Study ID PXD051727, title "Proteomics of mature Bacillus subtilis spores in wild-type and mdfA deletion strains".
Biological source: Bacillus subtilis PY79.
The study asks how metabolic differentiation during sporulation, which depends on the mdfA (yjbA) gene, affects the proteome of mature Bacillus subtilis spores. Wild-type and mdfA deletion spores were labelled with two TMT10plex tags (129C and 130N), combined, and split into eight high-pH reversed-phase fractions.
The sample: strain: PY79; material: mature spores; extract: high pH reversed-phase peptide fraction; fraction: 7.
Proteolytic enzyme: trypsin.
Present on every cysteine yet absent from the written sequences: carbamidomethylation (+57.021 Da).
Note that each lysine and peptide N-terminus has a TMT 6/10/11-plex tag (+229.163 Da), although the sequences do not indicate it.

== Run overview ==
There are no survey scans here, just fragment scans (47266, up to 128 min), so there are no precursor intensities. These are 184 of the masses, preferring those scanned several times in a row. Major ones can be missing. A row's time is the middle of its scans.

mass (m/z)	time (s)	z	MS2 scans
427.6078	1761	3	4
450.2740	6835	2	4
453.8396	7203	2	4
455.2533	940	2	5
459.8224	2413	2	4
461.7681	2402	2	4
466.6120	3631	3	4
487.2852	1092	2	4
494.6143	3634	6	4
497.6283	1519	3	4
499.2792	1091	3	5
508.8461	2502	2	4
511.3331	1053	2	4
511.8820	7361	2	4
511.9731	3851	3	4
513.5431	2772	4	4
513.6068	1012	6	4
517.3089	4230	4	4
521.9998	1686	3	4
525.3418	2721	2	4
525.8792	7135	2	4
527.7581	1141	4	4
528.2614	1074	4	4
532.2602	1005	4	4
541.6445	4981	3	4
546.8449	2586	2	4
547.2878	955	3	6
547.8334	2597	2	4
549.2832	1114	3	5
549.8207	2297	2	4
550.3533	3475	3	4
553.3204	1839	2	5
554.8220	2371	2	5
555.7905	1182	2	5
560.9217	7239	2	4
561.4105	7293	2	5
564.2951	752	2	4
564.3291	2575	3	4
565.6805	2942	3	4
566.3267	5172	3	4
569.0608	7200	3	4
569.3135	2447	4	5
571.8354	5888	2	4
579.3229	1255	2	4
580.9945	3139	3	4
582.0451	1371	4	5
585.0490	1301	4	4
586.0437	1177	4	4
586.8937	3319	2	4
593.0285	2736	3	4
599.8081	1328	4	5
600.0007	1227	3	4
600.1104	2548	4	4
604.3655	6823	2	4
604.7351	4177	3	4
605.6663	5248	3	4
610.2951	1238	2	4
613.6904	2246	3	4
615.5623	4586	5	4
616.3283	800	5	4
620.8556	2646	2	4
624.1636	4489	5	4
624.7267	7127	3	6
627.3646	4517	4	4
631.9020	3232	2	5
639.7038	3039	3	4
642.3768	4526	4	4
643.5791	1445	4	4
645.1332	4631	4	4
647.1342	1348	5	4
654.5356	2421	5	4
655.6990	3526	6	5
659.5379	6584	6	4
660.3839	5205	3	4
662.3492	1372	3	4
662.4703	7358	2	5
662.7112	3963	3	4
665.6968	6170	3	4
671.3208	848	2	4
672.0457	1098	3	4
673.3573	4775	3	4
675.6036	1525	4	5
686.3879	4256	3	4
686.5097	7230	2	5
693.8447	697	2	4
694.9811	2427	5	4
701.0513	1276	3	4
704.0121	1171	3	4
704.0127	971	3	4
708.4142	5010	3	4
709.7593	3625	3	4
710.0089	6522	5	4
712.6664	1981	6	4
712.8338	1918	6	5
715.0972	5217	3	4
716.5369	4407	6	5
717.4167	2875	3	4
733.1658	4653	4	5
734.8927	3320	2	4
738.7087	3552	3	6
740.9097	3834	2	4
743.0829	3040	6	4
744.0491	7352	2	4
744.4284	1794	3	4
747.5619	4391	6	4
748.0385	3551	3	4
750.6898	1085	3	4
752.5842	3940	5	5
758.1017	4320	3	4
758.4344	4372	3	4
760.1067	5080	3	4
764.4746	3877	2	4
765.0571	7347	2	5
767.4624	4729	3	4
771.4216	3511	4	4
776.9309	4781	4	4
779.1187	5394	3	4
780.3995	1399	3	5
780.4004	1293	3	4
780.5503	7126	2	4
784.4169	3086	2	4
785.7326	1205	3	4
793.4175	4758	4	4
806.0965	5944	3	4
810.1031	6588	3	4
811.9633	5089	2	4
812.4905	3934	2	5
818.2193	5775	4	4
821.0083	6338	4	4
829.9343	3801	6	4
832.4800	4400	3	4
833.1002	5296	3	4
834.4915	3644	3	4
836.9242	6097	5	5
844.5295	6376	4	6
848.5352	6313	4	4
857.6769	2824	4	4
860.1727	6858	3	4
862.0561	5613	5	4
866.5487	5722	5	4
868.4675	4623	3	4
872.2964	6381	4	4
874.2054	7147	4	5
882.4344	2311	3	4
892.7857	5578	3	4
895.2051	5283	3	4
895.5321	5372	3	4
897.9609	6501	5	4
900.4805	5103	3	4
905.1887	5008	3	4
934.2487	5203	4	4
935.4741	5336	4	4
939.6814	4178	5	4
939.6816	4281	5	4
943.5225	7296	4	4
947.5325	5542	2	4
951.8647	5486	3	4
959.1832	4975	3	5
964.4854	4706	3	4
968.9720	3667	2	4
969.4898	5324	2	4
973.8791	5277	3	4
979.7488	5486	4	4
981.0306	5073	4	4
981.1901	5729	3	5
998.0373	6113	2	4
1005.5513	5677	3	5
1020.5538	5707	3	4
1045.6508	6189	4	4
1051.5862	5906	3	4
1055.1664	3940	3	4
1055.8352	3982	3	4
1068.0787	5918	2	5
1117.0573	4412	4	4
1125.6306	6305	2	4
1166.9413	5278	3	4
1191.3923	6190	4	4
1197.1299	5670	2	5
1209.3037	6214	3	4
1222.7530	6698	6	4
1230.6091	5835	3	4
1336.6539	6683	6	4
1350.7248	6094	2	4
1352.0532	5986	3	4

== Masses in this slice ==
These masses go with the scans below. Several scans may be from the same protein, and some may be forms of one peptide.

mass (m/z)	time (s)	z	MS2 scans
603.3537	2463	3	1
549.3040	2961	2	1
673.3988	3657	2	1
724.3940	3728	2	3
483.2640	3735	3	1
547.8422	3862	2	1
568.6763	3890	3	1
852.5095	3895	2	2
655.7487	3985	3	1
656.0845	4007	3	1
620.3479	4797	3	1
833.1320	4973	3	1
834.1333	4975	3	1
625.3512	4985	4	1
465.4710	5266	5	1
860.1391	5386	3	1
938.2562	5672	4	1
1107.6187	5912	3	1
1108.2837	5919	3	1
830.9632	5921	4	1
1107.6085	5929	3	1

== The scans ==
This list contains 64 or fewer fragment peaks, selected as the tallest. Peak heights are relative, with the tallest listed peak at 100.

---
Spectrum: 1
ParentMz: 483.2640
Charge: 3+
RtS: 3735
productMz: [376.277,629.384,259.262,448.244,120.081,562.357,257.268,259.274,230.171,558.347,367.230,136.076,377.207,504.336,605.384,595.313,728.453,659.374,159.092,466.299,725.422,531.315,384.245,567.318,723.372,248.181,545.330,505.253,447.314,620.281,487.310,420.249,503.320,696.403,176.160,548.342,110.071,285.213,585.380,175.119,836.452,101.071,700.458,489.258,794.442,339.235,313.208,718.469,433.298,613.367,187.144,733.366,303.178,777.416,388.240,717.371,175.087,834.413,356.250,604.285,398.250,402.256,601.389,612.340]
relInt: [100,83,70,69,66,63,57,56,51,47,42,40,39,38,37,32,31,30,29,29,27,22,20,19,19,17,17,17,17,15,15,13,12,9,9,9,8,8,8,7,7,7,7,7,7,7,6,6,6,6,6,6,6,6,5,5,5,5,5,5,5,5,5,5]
Best hit: M[Oxidation]AFQYWK
Certainty: 99%
From: L-Lysine--8-amino-7-oxononanoate transaminase (bioK, P53555)
Peaks accounted for:
376.28  y1
448.24  b2
120.08  imm(F)
562.36  y2
230.17  intact tag
136.08  imm(Y)
377.21  b1
595.31  b3
659.37  b4-CH4SO
159.09  imm(W)
725.42  y3
531.32  b3-CH4SO
384.25  b2-CH4SO
567.32  a3
723.37  b4
545.33  y2-NH3
420.25  a2
836.45  y4-NH3
101.07  imm(Q)

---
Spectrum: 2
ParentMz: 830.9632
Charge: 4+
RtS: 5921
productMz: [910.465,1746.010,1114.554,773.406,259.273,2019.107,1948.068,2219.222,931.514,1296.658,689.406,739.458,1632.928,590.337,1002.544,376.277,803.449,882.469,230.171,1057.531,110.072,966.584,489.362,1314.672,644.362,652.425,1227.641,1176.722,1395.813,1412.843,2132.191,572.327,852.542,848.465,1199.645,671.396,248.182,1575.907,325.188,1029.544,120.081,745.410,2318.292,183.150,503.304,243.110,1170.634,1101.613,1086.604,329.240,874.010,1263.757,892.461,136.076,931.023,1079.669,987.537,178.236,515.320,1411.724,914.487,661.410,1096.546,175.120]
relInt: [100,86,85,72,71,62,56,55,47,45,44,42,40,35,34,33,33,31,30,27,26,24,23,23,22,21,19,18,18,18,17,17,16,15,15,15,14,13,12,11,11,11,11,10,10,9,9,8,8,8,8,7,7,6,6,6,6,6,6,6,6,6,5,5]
Best hit: TATSVNQAVSIASDIGYPVLVRPSYVLGGR selected as M+1
Certainty: 90%
From: Carbamoyl phosphate synthase pyrimidine-specific large chain (pyrAB, P25994)
Peaks accounted for:
1746.01  y16
2019.11  y19
1948.07  y18
2219.22  y21
931.51  b7
689.41  b5
1632.93  y15
590.34  b4
1002.54  b8
803.45  b6
230.17  intact tag
1395.81  y13-NH3
1412.84  y13
2132.19  y20
572.33  b4-H2O
848.47  y8
671.40  b5-H2O
1575.91  y14
2318.29  y22
503.30  b3
243.11  internal-NQ
1170.63  b10-H2O
1101.61  b9
1086.60  y10-NH3
136.08  imm(Y)
931.02  y17++
987.54  y9-NH3
914.49  b7-NH3
661.41  a5
175.12  y1

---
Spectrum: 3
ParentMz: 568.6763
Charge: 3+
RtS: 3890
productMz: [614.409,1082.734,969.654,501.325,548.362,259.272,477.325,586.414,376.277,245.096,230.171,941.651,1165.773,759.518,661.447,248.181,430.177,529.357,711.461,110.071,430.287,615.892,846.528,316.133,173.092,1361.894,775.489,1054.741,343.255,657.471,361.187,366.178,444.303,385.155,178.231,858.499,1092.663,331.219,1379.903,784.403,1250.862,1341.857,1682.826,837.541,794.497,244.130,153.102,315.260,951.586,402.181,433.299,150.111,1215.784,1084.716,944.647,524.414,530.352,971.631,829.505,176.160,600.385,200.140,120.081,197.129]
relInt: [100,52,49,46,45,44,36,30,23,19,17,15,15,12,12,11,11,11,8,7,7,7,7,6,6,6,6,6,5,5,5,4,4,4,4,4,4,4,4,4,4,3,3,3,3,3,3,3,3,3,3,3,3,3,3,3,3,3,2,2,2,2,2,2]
Best hit: ITGIPM[Oxidation]ANLATK
Certainty: 99%
From: Carbamoyl phosphate synthase pyrimidine-specific large chain (pyrAB, P25994)
Peaks accounted for:
614.41  b4
501.33  b3
548.36  y3
477.33  y2
586.41  a4
376.28  y1
245.10  internal-PM[Oxidation]
230.17  intact tag
661.45  y4
430.18  internal-PM[Oxidation]AN
711.46  b5
846.53  y6
316.13  internal-PM[Oxidation]A
173.09  internal-AT
775.49  y5
343.26  b1
444.30  b2
858.50  b6
1092.66  b9-CH4SO
794.50  b6-CH4SO
315.26  a1
530.35  y3-H2O
829.51  y6-NH3

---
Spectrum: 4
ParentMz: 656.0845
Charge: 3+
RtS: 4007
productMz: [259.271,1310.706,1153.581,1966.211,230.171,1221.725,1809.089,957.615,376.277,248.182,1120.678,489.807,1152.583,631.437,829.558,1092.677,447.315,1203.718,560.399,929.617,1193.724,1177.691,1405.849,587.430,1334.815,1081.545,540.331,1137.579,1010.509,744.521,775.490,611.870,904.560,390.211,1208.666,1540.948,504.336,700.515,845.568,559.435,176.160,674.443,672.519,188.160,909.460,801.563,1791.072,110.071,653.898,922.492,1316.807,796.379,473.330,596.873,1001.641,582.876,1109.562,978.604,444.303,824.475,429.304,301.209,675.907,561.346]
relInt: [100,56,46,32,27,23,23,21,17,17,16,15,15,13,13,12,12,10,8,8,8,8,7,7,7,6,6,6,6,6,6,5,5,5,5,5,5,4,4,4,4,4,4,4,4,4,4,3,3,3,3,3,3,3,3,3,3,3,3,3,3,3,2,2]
Best hit: KIEQYTIALAK selected as M+1
Certainty: 99%
From: Carbamoyl phosphate synthase pyrimidine-specific large chain (pyrAB, P25994)
Peaks accounted for:
230.17  intact tag
1221.73  b6
957.62  b4
376.28  y1
1120.68  b5
631.44  y4
829.56  b3
447.32  y2
1203.72  b6-H2O
560.40  y3
929.62  a4
1405.85  b8
587.43  b1
1334.82  b7
744.52  y5
700.52  b2
845.57  y6
559.44  a1
672.52  a2
801.56  a3
1316.81  b7-H2O
429.30  y2-H2O

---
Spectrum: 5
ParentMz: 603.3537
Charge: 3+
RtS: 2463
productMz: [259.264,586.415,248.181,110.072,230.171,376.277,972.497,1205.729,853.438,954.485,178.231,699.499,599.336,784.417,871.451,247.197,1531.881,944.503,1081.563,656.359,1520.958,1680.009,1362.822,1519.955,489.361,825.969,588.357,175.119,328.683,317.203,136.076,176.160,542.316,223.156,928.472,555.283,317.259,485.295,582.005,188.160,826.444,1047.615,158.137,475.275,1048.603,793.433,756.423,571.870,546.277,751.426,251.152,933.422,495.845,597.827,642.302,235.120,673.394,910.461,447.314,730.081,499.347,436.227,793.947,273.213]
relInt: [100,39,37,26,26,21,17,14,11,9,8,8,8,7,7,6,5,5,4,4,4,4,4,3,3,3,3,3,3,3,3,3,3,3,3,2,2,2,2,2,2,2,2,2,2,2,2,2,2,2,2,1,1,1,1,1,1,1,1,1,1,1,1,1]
Best hit: SPAGGGQSTHLPLK
Certainty: 99%
From: Protein translocase subunit SecY (secY, P16336)
Peaks accounted for:
586.42  y3
110.07  imm(H)
230.17  intact tag
376.28  y1
972.50  b9
853.44  b8-H2O
954.49  b9-H2O
699.50  y4
599.34  b5
784.42  b7
871.45  b8
944.50  a9
656.36  b6
489.36  y2
317.20  b1
542.32  b4
555.28  b10++
485.30  b3
756.42  a7
546.28  b10-H2O++

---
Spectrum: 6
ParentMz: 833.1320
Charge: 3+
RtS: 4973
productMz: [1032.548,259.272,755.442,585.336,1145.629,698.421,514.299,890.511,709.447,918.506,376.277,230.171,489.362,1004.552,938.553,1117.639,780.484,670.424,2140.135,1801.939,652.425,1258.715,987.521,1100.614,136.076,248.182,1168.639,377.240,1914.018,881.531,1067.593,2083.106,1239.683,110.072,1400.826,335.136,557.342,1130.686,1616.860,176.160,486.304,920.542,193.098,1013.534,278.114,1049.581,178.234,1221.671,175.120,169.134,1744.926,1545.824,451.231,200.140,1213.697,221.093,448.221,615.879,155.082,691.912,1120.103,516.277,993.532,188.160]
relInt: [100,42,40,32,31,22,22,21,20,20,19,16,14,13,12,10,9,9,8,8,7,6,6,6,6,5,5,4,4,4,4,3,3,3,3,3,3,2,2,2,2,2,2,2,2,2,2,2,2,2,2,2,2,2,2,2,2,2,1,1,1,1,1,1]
Best hit: FHAIGYNILATEGTAGYLK
Certainty: 99%
From: Carbamoyl phosphate synthase pyrimidine-specific large chain (pyrAB, P25994)
Peaks accounted for:
1032.55  b7
755.44  b5
585.34  b3
1145.63  b8
698.42  b4
514.30  b2
890.51  a6
709.45  y4
918.51  b6
376.28  y1
230.17  intact tag
489.36  y2
1004.55  a7
938.55  y7
1117.64  a8
780.48  y5
670.42  a4
652.43  y3
1258.72  b9
136.08  imm(Y)
1168.64  y9
377.24  b1
881.53  y6
1067.59  y8
1239.68  y10
110.07  imm(H)
335.14  internal-GYN
557.34  a3
1616.86  b13
486.30  a2
920.54  y7-H2O
193.10  internal-GY-CO
278.11  internal-YN
1049.58  y8-H2O
1221.67  y10-H2O
221.09  internal-GY
448.22  internal-IGYN

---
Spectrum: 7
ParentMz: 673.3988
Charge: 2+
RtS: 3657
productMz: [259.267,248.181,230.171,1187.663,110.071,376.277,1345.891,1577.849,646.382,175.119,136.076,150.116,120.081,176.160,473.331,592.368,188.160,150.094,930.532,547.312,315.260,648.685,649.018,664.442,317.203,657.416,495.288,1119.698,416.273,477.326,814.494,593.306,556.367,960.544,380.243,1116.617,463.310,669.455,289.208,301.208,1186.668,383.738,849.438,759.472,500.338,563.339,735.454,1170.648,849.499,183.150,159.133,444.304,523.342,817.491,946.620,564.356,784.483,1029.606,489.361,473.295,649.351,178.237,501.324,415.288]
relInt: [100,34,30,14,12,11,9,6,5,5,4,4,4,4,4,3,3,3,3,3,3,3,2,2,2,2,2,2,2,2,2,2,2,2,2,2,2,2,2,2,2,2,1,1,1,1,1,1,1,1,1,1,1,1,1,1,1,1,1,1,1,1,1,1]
Best hit: SVMVLGSGPIR selected as M+1
Certainty: 85%
From: Carbamoyl phosphate synthase pyrimidine-specific large chain (pyrAB, P25994)
Peaks accounted for:
230.17  intact tag
646.38  b4
175.12  y1
547.31  b3
317.20  b1
416.27  b2
960.54  b8
289.21  a1
759.47  b5

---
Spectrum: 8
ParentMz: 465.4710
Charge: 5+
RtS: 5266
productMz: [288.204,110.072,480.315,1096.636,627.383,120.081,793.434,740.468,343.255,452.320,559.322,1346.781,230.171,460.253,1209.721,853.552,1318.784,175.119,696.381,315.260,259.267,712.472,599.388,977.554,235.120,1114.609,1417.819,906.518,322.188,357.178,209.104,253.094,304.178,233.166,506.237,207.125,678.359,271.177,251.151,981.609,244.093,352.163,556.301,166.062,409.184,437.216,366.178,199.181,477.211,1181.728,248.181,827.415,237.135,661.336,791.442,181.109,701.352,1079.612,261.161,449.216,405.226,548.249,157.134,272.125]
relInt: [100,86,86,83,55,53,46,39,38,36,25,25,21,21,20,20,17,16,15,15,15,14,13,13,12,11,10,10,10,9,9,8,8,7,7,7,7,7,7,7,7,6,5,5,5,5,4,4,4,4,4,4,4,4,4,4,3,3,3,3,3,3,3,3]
Best hit: LHFLLQDLHALPHVGDIR
Certainty: 99%
From: L-Lysine--8-amino-7-oxononanoate transaminase (bioK, P53555)
Peaks accounted for:
288.20  y2
110.07  imm(H)
480.32  b2
1096.64  b7
627.38  b3
120.08  imm(F)
793.43  y7
740.47  b4
343.26  b1
452.32  a2
559.32  y5
1346.78  b9
230.17  intact tag
460.25  y4
1209.72  b8
853.55  b5
1318.78  a9
175.12  y1
696.38  y6
315.26  a1
712.47  a4
599.39  a3
977.55  y9
235.12  internal-PH
1114.61  y10
1417.82  b10
906.52  y8
322.19  internal-LHA
357.18  internal-LQD
209.10  internal-HA
233.17  internal-FL-CO
506.24  internal-PHVGD
207.13  internal-PH-CO
271.18  y2-NH3
251.15  internal-LH
981.61  b6
244.09  internal-QD
409.18  internal-HVGD
437.22  internal-DLHA
366.18  internal-DLH
1181.73  a8
237.14  internal-HV
181.11  internal-HA-CO
1079.61  b7-NH3
261.16  internal-FL
272.13  internal-VGD

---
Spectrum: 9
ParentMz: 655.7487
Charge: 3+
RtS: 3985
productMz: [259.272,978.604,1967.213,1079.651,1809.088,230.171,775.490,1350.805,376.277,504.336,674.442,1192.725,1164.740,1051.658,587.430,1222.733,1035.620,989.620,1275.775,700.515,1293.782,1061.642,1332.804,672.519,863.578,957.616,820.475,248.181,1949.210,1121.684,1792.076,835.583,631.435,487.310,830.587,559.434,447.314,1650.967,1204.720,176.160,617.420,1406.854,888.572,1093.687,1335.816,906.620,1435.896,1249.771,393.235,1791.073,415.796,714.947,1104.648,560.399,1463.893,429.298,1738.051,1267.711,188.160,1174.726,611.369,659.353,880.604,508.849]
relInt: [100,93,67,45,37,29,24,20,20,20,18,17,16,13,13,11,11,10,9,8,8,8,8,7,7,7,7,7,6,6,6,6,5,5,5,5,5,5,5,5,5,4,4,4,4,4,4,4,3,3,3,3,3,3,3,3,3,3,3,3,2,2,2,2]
Best hit: KIEQYTIALAK
Certainty: 90%
From: Carbamoyl phosphate synthase pyrimidine-specific large chain (pyrAB, P25994)
Peaks accounted for:
230.17  intact tag
376.28  y1
587.43  b1
700.52  b2
672.52  a2
957.62  b4
631.44  y4
559.43  a1
447.31  y2
560.40  y3
611.37  b6++
Likely co-fragmented peptide: KLYDTITGIQK, 3+, precursor 656.41. Ions: y2 504.34, y3 617.42, y4 674.44, y5 775.49, b3 863.58, y6 888.57, b4 978.60, y7 989.62, b5 1079.65, y8 1104.65, y9 1267.71, b7 1293.78, b8 1350.81, b9 1463.89

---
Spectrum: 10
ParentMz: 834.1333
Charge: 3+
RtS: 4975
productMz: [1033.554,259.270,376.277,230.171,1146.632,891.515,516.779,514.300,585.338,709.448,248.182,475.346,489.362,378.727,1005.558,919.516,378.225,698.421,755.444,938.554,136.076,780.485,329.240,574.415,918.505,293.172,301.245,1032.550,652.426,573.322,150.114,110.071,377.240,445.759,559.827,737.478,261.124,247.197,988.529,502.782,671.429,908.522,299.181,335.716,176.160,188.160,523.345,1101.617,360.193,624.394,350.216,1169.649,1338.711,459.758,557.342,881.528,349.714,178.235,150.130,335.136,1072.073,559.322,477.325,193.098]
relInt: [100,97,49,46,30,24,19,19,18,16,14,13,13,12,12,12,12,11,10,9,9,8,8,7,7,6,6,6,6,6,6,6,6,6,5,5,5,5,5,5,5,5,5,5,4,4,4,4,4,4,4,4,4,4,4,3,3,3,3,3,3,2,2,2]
Best hit: FHAIGYNILATEGTAGYLK selected as M+3
Certainty: 99%
From: Carbamoyl phosphate synthase pyrimidine-specific large chain (pyrAB, P25994)
Peaks accounted for:
1033.55  b7 iso1
376.28  y1
230.17  intact tag
516.78  b7++
514.30  b2
585.34  b3
709.45  y4
489.36  y2
378.73  b5++ iso1
919.52  b6 iso1
378.23  b5++
698.42  b4
755.44  b5
938.55  y7
136.08  imm(Y)
780.49  y5
918.51  b6
293.17  b3++
1032.55  b7
652.43  y3
573.32  b8++
110.07  imm(H)
377.24  b1
350.22  b4++ iso1
459.76  b6++
557.34  a3
881.53  y6
349.71  b4++
335.14  internal-GYN

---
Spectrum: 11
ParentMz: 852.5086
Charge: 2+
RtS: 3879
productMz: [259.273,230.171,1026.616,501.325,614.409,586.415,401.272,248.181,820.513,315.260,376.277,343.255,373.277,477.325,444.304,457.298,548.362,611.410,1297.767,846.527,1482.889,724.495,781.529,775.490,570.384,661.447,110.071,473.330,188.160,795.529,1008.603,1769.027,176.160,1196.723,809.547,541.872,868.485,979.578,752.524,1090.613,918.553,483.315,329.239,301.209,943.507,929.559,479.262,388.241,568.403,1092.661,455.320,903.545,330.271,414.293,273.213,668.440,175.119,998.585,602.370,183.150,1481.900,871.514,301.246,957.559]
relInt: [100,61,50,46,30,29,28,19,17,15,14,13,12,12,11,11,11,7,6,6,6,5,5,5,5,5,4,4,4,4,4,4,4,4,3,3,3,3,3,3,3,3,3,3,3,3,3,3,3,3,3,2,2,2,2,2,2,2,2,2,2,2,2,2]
The same neutral mass as scan 3, in a different charge state and at about the same time. Recurring here: that scan's b3, b4, y1, y2, y3, y4, y5 and y6.
Best hit: ITGIPM[Oxidation]ANLATK
Certainty: 99%
From: Carbamoyl phosphate synthase pyrimidine-specific large chain (pyrAB, P25994)
Peaks accounted for:
230.17  intact tag
1026.62  y8-CH4SO
501.33  b3
614.41  b4
586.42  a4
820.51  prec-CH4SO++
315.26  a1
376.28  y1
343.26  b1
477.33  y2
444.30  b2
548.36  y3
1297.77  y11-CH4SO
846.53  y6
775.49  y5
661.45  y4
473.33  a3
1196.72  y10-CH4SO
979.58  b8-CH4SO
1090.61  y8
483.32  b3-H2O
929.56  y7-CH4SO
1092.66  b9-CH4SO

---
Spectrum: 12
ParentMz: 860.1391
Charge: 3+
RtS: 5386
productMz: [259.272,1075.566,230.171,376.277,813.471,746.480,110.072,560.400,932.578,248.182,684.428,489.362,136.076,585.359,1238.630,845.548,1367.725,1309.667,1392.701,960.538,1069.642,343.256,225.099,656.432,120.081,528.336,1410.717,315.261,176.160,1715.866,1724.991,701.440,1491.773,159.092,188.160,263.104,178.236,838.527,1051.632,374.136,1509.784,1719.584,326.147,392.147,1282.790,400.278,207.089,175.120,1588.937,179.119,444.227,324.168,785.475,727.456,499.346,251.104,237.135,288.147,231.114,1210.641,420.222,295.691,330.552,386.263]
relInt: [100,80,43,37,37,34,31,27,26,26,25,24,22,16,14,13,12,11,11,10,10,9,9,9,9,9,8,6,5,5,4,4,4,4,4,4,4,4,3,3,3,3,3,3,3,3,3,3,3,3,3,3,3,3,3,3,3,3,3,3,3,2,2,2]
Best hit: IGQGVEFDYATVHSVWAIK
Certainty: 99%
From: Carbamoyl phosphate synthase pyrimidine-specific large chain (pyrAB, P25994)
Peaks accounted for:
1075.57  b8
230.17  intact tag
376.28  y1
813.47  b6
746.48  y4
110.07  imm(H)
560.40  y3
932.58  y6
684.43  b5
489.36  y2
136.08  imm(Y)
585.36  b4
1238.63  b9
845.55  y5
1309.67  b10
1392.70  b11-H2O
960.54  b7
1069.64  y7
343.26  b1
225.10  internal-HS
656.43  a5
120.08  imm(F)
528.34  b3
1410.72  b11
315.26  a1
1715.87  b14-H2O
1491.77  b12-H2O
159.09  imm(W)
263.10  internal-FD
1051.63  y7-H2O
374.14  internal-EFD-H2O
1509.78  b12
392.15  internal-EFD
400.28  b2
207.09  internal-HS-H2O
444.23  internal-SVWA
324.17  internal-VHS
785.48  a6
237.14  internal-VH
1210.64  a9

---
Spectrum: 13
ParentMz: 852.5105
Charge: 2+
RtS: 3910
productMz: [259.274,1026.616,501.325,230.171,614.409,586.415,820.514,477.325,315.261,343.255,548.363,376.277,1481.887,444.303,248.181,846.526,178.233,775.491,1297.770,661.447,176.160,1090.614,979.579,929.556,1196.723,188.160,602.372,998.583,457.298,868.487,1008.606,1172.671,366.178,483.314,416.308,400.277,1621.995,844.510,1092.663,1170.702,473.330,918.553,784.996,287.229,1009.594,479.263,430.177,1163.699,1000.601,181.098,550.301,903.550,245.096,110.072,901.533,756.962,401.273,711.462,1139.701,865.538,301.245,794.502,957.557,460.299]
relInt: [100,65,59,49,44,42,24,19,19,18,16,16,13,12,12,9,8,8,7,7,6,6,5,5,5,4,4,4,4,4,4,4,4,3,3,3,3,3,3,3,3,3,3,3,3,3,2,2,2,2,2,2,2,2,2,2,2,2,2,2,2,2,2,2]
Same neutral mass as scan 3, in a different charge state and at about the same time. Shared peaks include that scan's b4, b5, y1, y2, y3, y4, y5 and y6.
Best hit: ITGIPM[Oxidation]ANLATK
Certainty: 99%
From: Carbamoyl phosphate synthase pyrimidine-specific large chain (pyrAB, P25994)
Peaks accounted for:
1026.62  y8-CH4SO
501.33  b3
230.17  intact tag
614.41  b4
586.42  a4
820.51  prec-CH4SO++
477.33  y2
315.26  a1
343.26  b1
548.36  y3
376.28  y1
444.30  b2
846.53  y6
775.49  y5
1297.77  y11-CH4SO
661.45  y4
1090.61  y8
979.58  b8-CH4SO
1196.72  y10-CH4SO
483.31  b3-H2O
416.31  a2
1092.66  b9-CH4SO
473.33  a3
430.18  internal-PM[Oxidation]AN
1163.70  b10-CH4SO
711.46  b5
1139.70  y9-CH4SO
865.54  b7-CH4SO
794.50  b6-CH4SO
460.30  y2-NH3

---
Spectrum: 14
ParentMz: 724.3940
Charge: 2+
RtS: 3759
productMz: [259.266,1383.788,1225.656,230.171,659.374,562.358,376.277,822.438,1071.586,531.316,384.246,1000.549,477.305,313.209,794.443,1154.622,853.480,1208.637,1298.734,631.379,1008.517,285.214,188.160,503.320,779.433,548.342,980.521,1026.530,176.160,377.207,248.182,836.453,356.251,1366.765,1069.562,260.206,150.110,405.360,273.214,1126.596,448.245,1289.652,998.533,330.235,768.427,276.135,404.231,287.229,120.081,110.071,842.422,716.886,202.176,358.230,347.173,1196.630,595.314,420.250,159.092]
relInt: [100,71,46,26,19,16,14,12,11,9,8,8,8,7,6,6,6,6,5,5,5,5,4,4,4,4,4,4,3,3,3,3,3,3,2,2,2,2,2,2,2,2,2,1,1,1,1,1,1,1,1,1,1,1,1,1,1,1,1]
The same neutral mass as scan 1, at another charge and at about the same time. The peaks in common include scan 1's b1, b2, b3, y1 and y2.
Best hit: M[Oxidation]AFQYWK
Certainty: 90%
From: L-Lysine--8-amino-7-oxononanoate transaminase (bioK, P53555)
Peaks accounted for:
230.17  intact tag
659.37  b4-CH4SO
562.36  y2
376.28  y1
822.44  b5-CH4SO
1071.59  y6
531.32  b3-CH4SO
384.25  b2-CH4SO
1000.55  y5
853.48  y4
1008.52  b6-CH4SO
377.21  b1
836.45  y4-NH3
448.25  b2
120.08  imm(F)
595.31  b3
420.25  a2
159.09  imm(W)

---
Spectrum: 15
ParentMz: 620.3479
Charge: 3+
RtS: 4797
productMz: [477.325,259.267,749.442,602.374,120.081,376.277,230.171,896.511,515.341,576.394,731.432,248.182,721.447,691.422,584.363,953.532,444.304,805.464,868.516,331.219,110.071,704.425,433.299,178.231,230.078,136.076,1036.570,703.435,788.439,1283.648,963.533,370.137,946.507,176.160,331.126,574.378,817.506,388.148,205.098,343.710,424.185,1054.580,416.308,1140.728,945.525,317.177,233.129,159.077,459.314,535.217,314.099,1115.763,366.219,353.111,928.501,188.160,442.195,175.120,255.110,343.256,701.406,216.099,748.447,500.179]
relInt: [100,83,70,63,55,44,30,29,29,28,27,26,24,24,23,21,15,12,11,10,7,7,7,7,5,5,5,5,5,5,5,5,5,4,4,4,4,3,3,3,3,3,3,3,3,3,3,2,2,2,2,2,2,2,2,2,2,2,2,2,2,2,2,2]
Best hit: TIASFFGTNDVTK
Certainty: 99%
From: Protein translocase subunit SecY (secY, P16336)
Peaks accounted for:
477.33  y2
749.44  b5
602.37  b4
120.08  imm(F)
376.28  y1
230.17  intact tag
896.51  b6
515.34  b3
576.39  y3
731.43  b5-H2O
721.45  a5
691.42  y4
584.36  b4-H2O
953.53  b7
444.30  b2
805.46  y5
868.52  a6
331.22  b1
230.08  internal-ND
1036.57  b8-H2O
788.44  y5-NH3
1283.65  b10
963.53  y7
946.51  y7-NH3
331.13  internal-TND
574.38  a4
388.15  internal-GTND
205.10  internal-FG
1054.58  b8
416.31  a2
945.53  y7-H2O
159.08  internal-AS
459.31  y2-H2O
216.10  internal-TN

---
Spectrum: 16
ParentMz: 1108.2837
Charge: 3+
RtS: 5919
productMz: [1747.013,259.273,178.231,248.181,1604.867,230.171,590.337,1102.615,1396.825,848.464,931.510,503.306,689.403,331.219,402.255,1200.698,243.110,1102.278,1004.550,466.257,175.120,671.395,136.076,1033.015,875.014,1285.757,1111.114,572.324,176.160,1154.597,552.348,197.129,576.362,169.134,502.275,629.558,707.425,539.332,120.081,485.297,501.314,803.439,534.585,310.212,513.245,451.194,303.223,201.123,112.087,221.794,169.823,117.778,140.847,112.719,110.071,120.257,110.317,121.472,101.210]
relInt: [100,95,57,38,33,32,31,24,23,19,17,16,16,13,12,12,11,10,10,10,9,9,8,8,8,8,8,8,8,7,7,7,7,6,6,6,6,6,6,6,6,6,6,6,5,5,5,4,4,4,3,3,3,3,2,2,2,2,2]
Best hit: TATSVNQAVSIASDIGYPVLVRPSYVLGGR selected as M+3
Certainty: 90%
From: Carbamoyl phosphate synthase pyrimidine-specific large chain (pyrAB, P25994)
Peaks accounted for:
230.17  intact tag
590.34  b4
848.46  y8
931.51  b7
503.31  b3
689.40  b5
331.22  b1
402.26  b2
1004.55  y9
175.12  y1
671.40  b5-H2O
136.08  imm(Y)
572.32  b4-H2O
485.30  b3-H2O
501.31  y5
803.44  b6
310.21  internal-PVL
303.22  a1
112.09  imm(R-NH3)

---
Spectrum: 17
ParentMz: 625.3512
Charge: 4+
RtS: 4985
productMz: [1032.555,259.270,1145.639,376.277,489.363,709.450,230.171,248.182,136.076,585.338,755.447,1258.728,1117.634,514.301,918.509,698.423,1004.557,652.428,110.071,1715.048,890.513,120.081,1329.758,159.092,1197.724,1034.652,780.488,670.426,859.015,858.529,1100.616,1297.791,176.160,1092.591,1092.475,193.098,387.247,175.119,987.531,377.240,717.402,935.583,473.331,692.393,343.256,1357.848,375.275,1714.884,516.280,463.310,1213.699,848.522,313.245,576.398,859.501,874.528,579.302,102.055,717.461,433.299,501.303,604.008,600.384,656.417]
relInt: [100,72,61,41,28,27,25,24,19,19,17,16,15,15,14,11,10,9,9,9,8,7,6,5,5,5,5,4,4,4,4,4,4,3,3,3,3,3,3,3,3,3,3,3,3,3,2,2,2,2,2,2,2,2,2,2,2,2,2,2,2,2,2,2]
Best hit: FHAIGYNILATEGTAGYLK selected as M+1
Certainty: 99%
From: Carbamoyl phosphate synthase pyrimidine-specific large chain (pyrAB, P25994)
Peaks accounted for:
1032.56  b7
1145.64  b8
376.28  y1
489.36  y2
709.45  y4
230.17  intact tag
136.08  imm(Y)
585.34  b3
755.45  b5
1258.73  b9
514.30  b2
918.51  b6
698.42  b4
1004.56  a7
652.43  y3
110.07  imm(H)
890.51  a6
120.08  imm(F)
1329.76  b10
780.49  y5
670.43  a4
377.24  b1
102.06  imm(E)

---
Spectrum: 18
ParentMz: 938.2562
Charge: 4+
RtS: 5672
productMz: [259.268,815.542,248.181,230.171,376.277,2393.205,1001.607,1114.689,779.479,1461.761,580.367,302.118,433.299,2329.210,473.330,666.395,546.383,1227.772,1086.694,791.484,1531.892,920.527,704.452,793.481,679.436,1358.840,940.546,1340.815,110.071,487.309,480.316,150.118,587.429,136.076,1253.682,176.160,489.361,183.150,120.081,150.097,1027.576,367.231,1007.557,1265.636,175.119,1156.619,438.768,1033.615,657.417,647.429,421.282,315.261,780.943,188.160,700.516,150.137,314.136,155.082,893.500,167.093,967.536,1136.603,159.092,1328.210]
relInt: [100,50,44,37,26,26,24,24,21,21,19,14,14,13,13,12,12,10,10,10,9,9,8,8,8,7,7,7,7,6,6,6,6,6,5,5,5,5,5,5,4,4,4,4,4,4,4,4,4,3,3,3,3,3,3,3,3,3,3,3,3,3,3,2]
Best hit: HLWLPFTQM[Oxidation]KDYDEN[Deamidated]PLIIESGTGIK
Certainty: 40%
Competing matches: HLWLPFTQ[Deamidated]M[Oxidation]KDYDENPLIIESGTGIK, probability 35%; HLWLPFTQM[Oxidation]KDYDENPLIIESGTGIK selected as M+1, probability 20%
From: L-Lysine--8-amino-7-oxononanoate transaminase (bioK, P53555)
Fragments explained for the leading candidate:
230.17  intact tag
376.28  y1
779.48  b4
666.40  b3
546.38  y3
791.48  y6
920.53  y7
704.45  y5
110.07  imm(H)
480.32  b2
136.08  imm(Y)
489.36  y2
120.08  imm(F)
367.23  b1
438.77  b5++
1033.62  y8
647.43  y4
159.09  imm(W)

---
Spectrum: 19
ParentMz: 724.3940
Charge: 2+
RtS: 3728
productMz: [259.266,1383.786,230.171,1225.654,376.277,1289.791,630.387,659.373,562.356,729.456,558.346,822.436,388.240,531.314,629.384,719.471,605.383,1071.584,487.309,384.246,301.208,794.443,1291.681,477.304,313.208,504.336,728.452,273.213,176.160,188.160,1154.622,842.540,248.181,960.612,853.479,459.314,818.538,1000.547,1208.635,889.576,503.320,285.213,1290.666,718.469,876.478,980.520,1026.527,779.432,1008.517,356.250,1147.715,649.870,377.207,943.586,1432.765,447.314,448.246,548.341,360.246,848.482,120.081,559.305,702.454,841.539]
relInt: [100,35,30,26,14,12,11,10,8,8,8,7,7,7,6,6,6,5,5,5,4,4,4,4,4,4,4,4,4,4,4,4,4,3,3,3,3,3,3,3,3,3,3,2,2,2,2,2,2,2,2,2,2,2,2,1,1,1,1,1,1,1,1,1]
Same precursor as scan 14. Shared peaks include that scan's b1, b2, y1, y2, y4, y5 and y6.
Best hit: M[Oxidation]AFQYWK
Certainty: 90%
From: L-Lysine--8-amino-7-oxononanoate transaminase (bioK, P53555)
Peaks accounted for:
230.17  intact tag
376.28  y1
659.37  b4-CH4SO
562.36  y2
822.44  b5-CH4SO
531.31  b3-CH4SO
1071.58  y6
384.25  b2-CH4SO
853.48  y4
1000.55  y5
1008.52  b6-CH4SO
377.21  b1
448.25  b2
120.08  imm(F)
Likely co-fragmented peptide: ASVAAVITGAK, 2+, precursor 723.46. Ions: b2 388.24, y2 447.31, b3 487.31, y3 504.34, b4 558.35, y4 605.38, b5 629.38, y5 718.47, b6 728.45, b7 841.54

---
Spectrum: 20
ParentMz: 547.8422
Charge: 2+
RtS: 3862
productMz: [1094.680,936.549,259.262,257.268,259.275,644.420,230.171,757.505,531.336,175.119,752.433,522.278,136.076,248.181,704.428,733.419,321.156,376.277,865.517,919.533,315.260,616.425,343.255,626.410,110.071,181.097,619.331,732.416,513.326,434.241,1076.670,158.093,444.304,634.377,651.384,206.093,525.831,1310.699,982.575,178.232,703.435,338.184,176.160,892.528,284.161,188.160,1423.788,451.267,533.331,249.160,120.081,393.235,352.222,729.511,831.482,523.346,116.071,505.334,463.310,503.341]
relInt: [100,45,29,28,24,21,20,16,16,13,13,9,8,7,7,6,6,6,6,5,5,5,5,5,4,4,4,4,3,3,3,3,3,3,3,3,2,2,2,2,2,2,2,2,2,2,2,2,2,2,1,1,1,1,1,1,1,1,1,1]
Best hit: ITSILYR
Certainty: 99%
From: Protein translocase subunit SecY (secY, P16336)
Peaks accounted for:
1094.68  prec
644.42  b4
230.17  intact tag
757.51  b5
531.34  b3
175.12  y1
752.43  y6
136.08  imm(Y)
321.16  y2-NH3
315.26  a1
616.43  a4
343.26  b1
626.41  b4-H2O
513.33  b3-H2O
434.24  y3-NH3
158.09  y1-NH3
444.30  b2
651.38  y5
338.18  y2
451.27  y3
729.51  a5
503.34  a3

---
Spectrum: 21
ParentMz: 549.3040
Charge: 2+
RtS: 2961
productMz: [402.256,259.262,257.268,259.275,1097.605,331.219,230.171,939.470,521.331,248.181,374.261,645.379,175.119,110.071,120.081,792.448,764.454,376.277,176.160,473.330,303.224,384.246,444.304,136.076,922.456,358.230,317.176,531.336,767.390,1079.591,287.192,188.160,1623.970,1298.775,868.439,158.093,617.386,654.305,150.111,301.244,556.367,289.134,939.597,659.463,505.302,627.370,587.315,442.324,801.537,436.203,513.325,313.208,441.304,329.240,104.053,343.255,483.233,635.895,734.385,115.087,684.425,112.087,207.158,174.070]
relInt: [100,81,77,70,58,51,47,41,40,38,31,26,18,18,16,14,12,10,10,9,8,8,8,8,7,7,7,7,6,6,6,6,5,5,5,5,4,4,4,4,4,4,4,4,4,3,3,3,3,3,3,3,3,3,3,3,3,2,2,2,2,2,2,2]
Best hit: TISNFMR
Certainty: 99%
From: Protein translocase subunit SecY (secY, P16336)
Peaks accounted for:
1097.61  prec
331.22  b1
230.17  intact tag
645.38  b4
175.12  y1
120.08  imm(F)
792.45  b5
764.45  a5
303.22  a1
444.30  b2
531.34  b3
767.39  y6
158.09  y1-NH3
617.39  a4
654.31  y5
289.13  y2-NH3
627.37  b4-H2O
436.20  y3-NH3
513.33  b3-H2O
104.05  imm(M)
112.09  imm(R-NH3)

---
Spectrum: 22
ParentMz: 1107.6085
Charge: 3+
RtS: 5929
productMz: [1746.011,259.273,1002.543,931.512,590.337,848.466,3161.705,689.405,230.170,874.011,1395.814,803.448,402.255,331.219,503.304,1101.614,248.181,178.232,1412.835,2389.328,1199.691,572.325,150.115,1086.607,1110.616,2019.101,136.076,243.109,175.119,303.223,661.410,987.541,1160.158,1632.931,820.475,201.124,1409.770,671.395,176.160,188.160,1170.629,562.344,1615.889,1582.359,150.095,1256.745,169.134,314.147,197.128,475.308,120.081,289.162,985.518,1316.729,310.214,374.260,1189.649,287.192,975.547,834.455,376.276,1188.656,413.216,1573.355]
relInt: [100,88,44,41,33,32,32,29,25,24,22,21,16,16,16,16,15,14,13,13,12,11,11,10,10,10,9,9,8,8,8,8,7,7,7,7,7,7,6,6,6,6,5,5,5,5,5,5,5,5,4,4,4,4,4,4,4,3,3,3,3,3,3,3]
Best hit: TATSVNQAVSIASDIGYPVLVRPSYVLGGR selected as M+1
Certainty: 90%
From: Carbamoyl phosphate synthase pyrimidine-specific large chain (pyrAB, P25994)
Peaks accounted for:
1746.01  y16
1002.54  b8
931.51  b7
590.34  b4
848.47  y8
689.41  b5
230.17  intact tag
1395.81  y13-NH3
803.45  b6
402.26  b2
331.22  b1
503.30  b3
1101.61  b9
1412.84  y13
2389.33  y23
1199.69  y11-NH3
572.33  b4-H2O
1086.61  y10-NH3
2019.10  y19
136.08  imm(Y)
243.11  internal-NQ
175.12  y1
303.22  a1
661.41  a5
987.54  y9-NH3
1632.93  y15
201.12  internal-SI
671.40  b5-H2O
1170.63  b10-H2O
562.34  a4
1615.89  y15-NH3
169.13  internal-PV-CO
314.15  internal-NQA
197.13  internal-PV
475.31  a3
289.16  y3
985.52  b8-NH3
310.21  internal-PVL
374.26  a2
1188.66  b10
413.22  internal-VNQA
1573.36  b29++

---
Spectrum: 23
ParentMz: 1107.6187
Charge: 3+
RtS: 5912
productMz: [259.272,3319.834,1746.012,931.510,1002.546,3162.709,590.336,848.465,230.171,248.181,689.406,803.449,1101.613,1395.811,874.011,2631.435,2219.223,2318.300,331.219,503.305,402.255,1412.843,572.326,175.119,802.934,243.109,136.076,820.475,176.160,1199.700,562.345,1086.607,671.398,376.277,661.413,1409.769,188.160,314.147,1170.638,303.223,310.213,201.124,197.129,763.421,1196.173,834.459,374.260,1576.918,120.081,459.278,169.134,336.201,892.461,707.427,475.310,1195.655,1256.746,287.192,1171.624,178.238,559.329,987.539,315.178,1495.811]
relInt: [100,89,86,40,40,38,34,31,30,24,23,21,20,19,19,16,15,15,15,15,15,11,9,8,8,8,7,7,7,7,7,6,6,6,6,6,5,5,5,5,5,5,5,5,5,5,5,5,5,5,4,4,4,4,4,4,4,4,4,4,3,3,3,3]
Best hit: TATSVNQAVSIASDIGYPVLVRPSYVLGGR selected as M+1
Certainty: 90%
From: Carbamoyl phosphate synthase pyrimidine-specific large chain (pyrAB, P25994)
Peaks accounted for:
3319.83  prec
1746.01  y16
931.51  b7
1002.55  b8
590.34  b4
848.47  y8
230.17  intact tag
689.41  b5
803.45  b6
1101.61  b9
1395.81  y13-NH3
2631.44  y25
2219.22  y21
2318.30  y22
331.22  b1
503.31  b3
402.26  b2
1412.84  y13
572.33  b4-H2O
175.12  y1
243.11  internal-NQ
136.08  imm(Y)
1199.70  y11-NH3
562.35  a4
1086.61  y10-NH3
671.40  b5-H2O
661.41  a5
314.15  internal-NQA
1170.64  b10-H2O
303.22  a1
310.21  internal-PVL
201.12  internal-SI
197.13  internal-PV
374.26  a2
169.13  internal-PV-CO
475.31  a3
1171.62  b10-NH3
987.54  y9-NH3

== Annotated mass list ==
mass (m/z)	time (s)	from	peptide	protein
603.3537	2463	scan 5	SPAGGGQSTHLPLK	secY
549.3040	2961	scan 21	TISNFMR	secY
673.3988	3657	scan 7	SVMVLGSGPIR selected as M+1	pyrAB
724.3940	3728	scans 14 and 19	M[Oxidation]AFQYWK	bioK
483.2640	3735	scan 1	M[Oxidation]AFQYWK	bioK
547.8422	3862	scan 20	ITSILYR	secY
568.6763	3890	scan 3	ITGIPM[Oxidation]ANLATK	pyrAB
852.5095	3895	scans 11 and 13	ITGIPM[Oxidation]ANLATK	pyrAB
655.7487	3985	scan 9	KIEQYTIALAK	pyrAB
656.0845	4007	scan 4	KIEQYTIALAK selected as M+1	pyrAB
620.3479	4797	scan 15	TIASFFGTNDVTK	secY
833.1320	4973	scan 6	FHAIGYNILATEGTAGYLK	pyrAB
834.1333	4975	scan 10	FHAIGYNILATEGTAGYLK selected as M+3	pyrAB
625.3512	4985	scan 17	FHAIGYNILATEGTAGYLK selected as M+1	pyrAB
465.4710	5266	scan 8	LHFLLQDLHALPHVGDIR	bioK
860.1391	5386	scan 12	IGQGVEFDYATVHSVWAIK	pyrAB
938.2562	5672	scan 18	HLWLPFTQM[Oxidation]KDYDEN[Deamidated]PLIIESGTGIK (modification uncertain)	bioK
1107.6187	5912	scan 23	TATSVNQAVSIASDIGYPVLVRPSYVLGGR selected as M+1	pyrAB
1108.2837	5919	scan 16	TATSVNQAVSIASDIGYPVLVRPSYVLGGR selected as M+3	pyrAB
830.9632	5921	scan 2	TATSVNQAVSIASDIGYPVLVRPSYVLGGR selected as M+1	pyrAB
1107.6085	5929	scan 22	TATSVNQAVSIASDIGYPVLVRPSYVLGGR selected as M+1	pyrAB

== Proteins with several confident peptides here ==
- Scans 1, 8, 14, 18 and 19: 3 peptides of L-Lysine--8-amino-7-oxononanoate transaminase (bioK, P53555). These scans cover residues 12-37, 123-129 and 351-368 of its 448 residues.
- Scans 2, 3, 4, 6, 7, 9, 10, 11, 12, 13, 16, 17, 22 and 23: 6 peptides of Carbamoyl phosphate synthase pyrimidine-specific large chain (pyrAB, P25994). These scans cover residues 553-582, 686-715, 799-809, 847-858 and 957-975 of its 1071 residues.
- Scans 5, 15, 20 and 21: 4 peptides of Protein translocase subunit SecY (secY, P16336). These scans cover residues 4-10, 252-265, 286-298 and 360-366 of its 431 residues.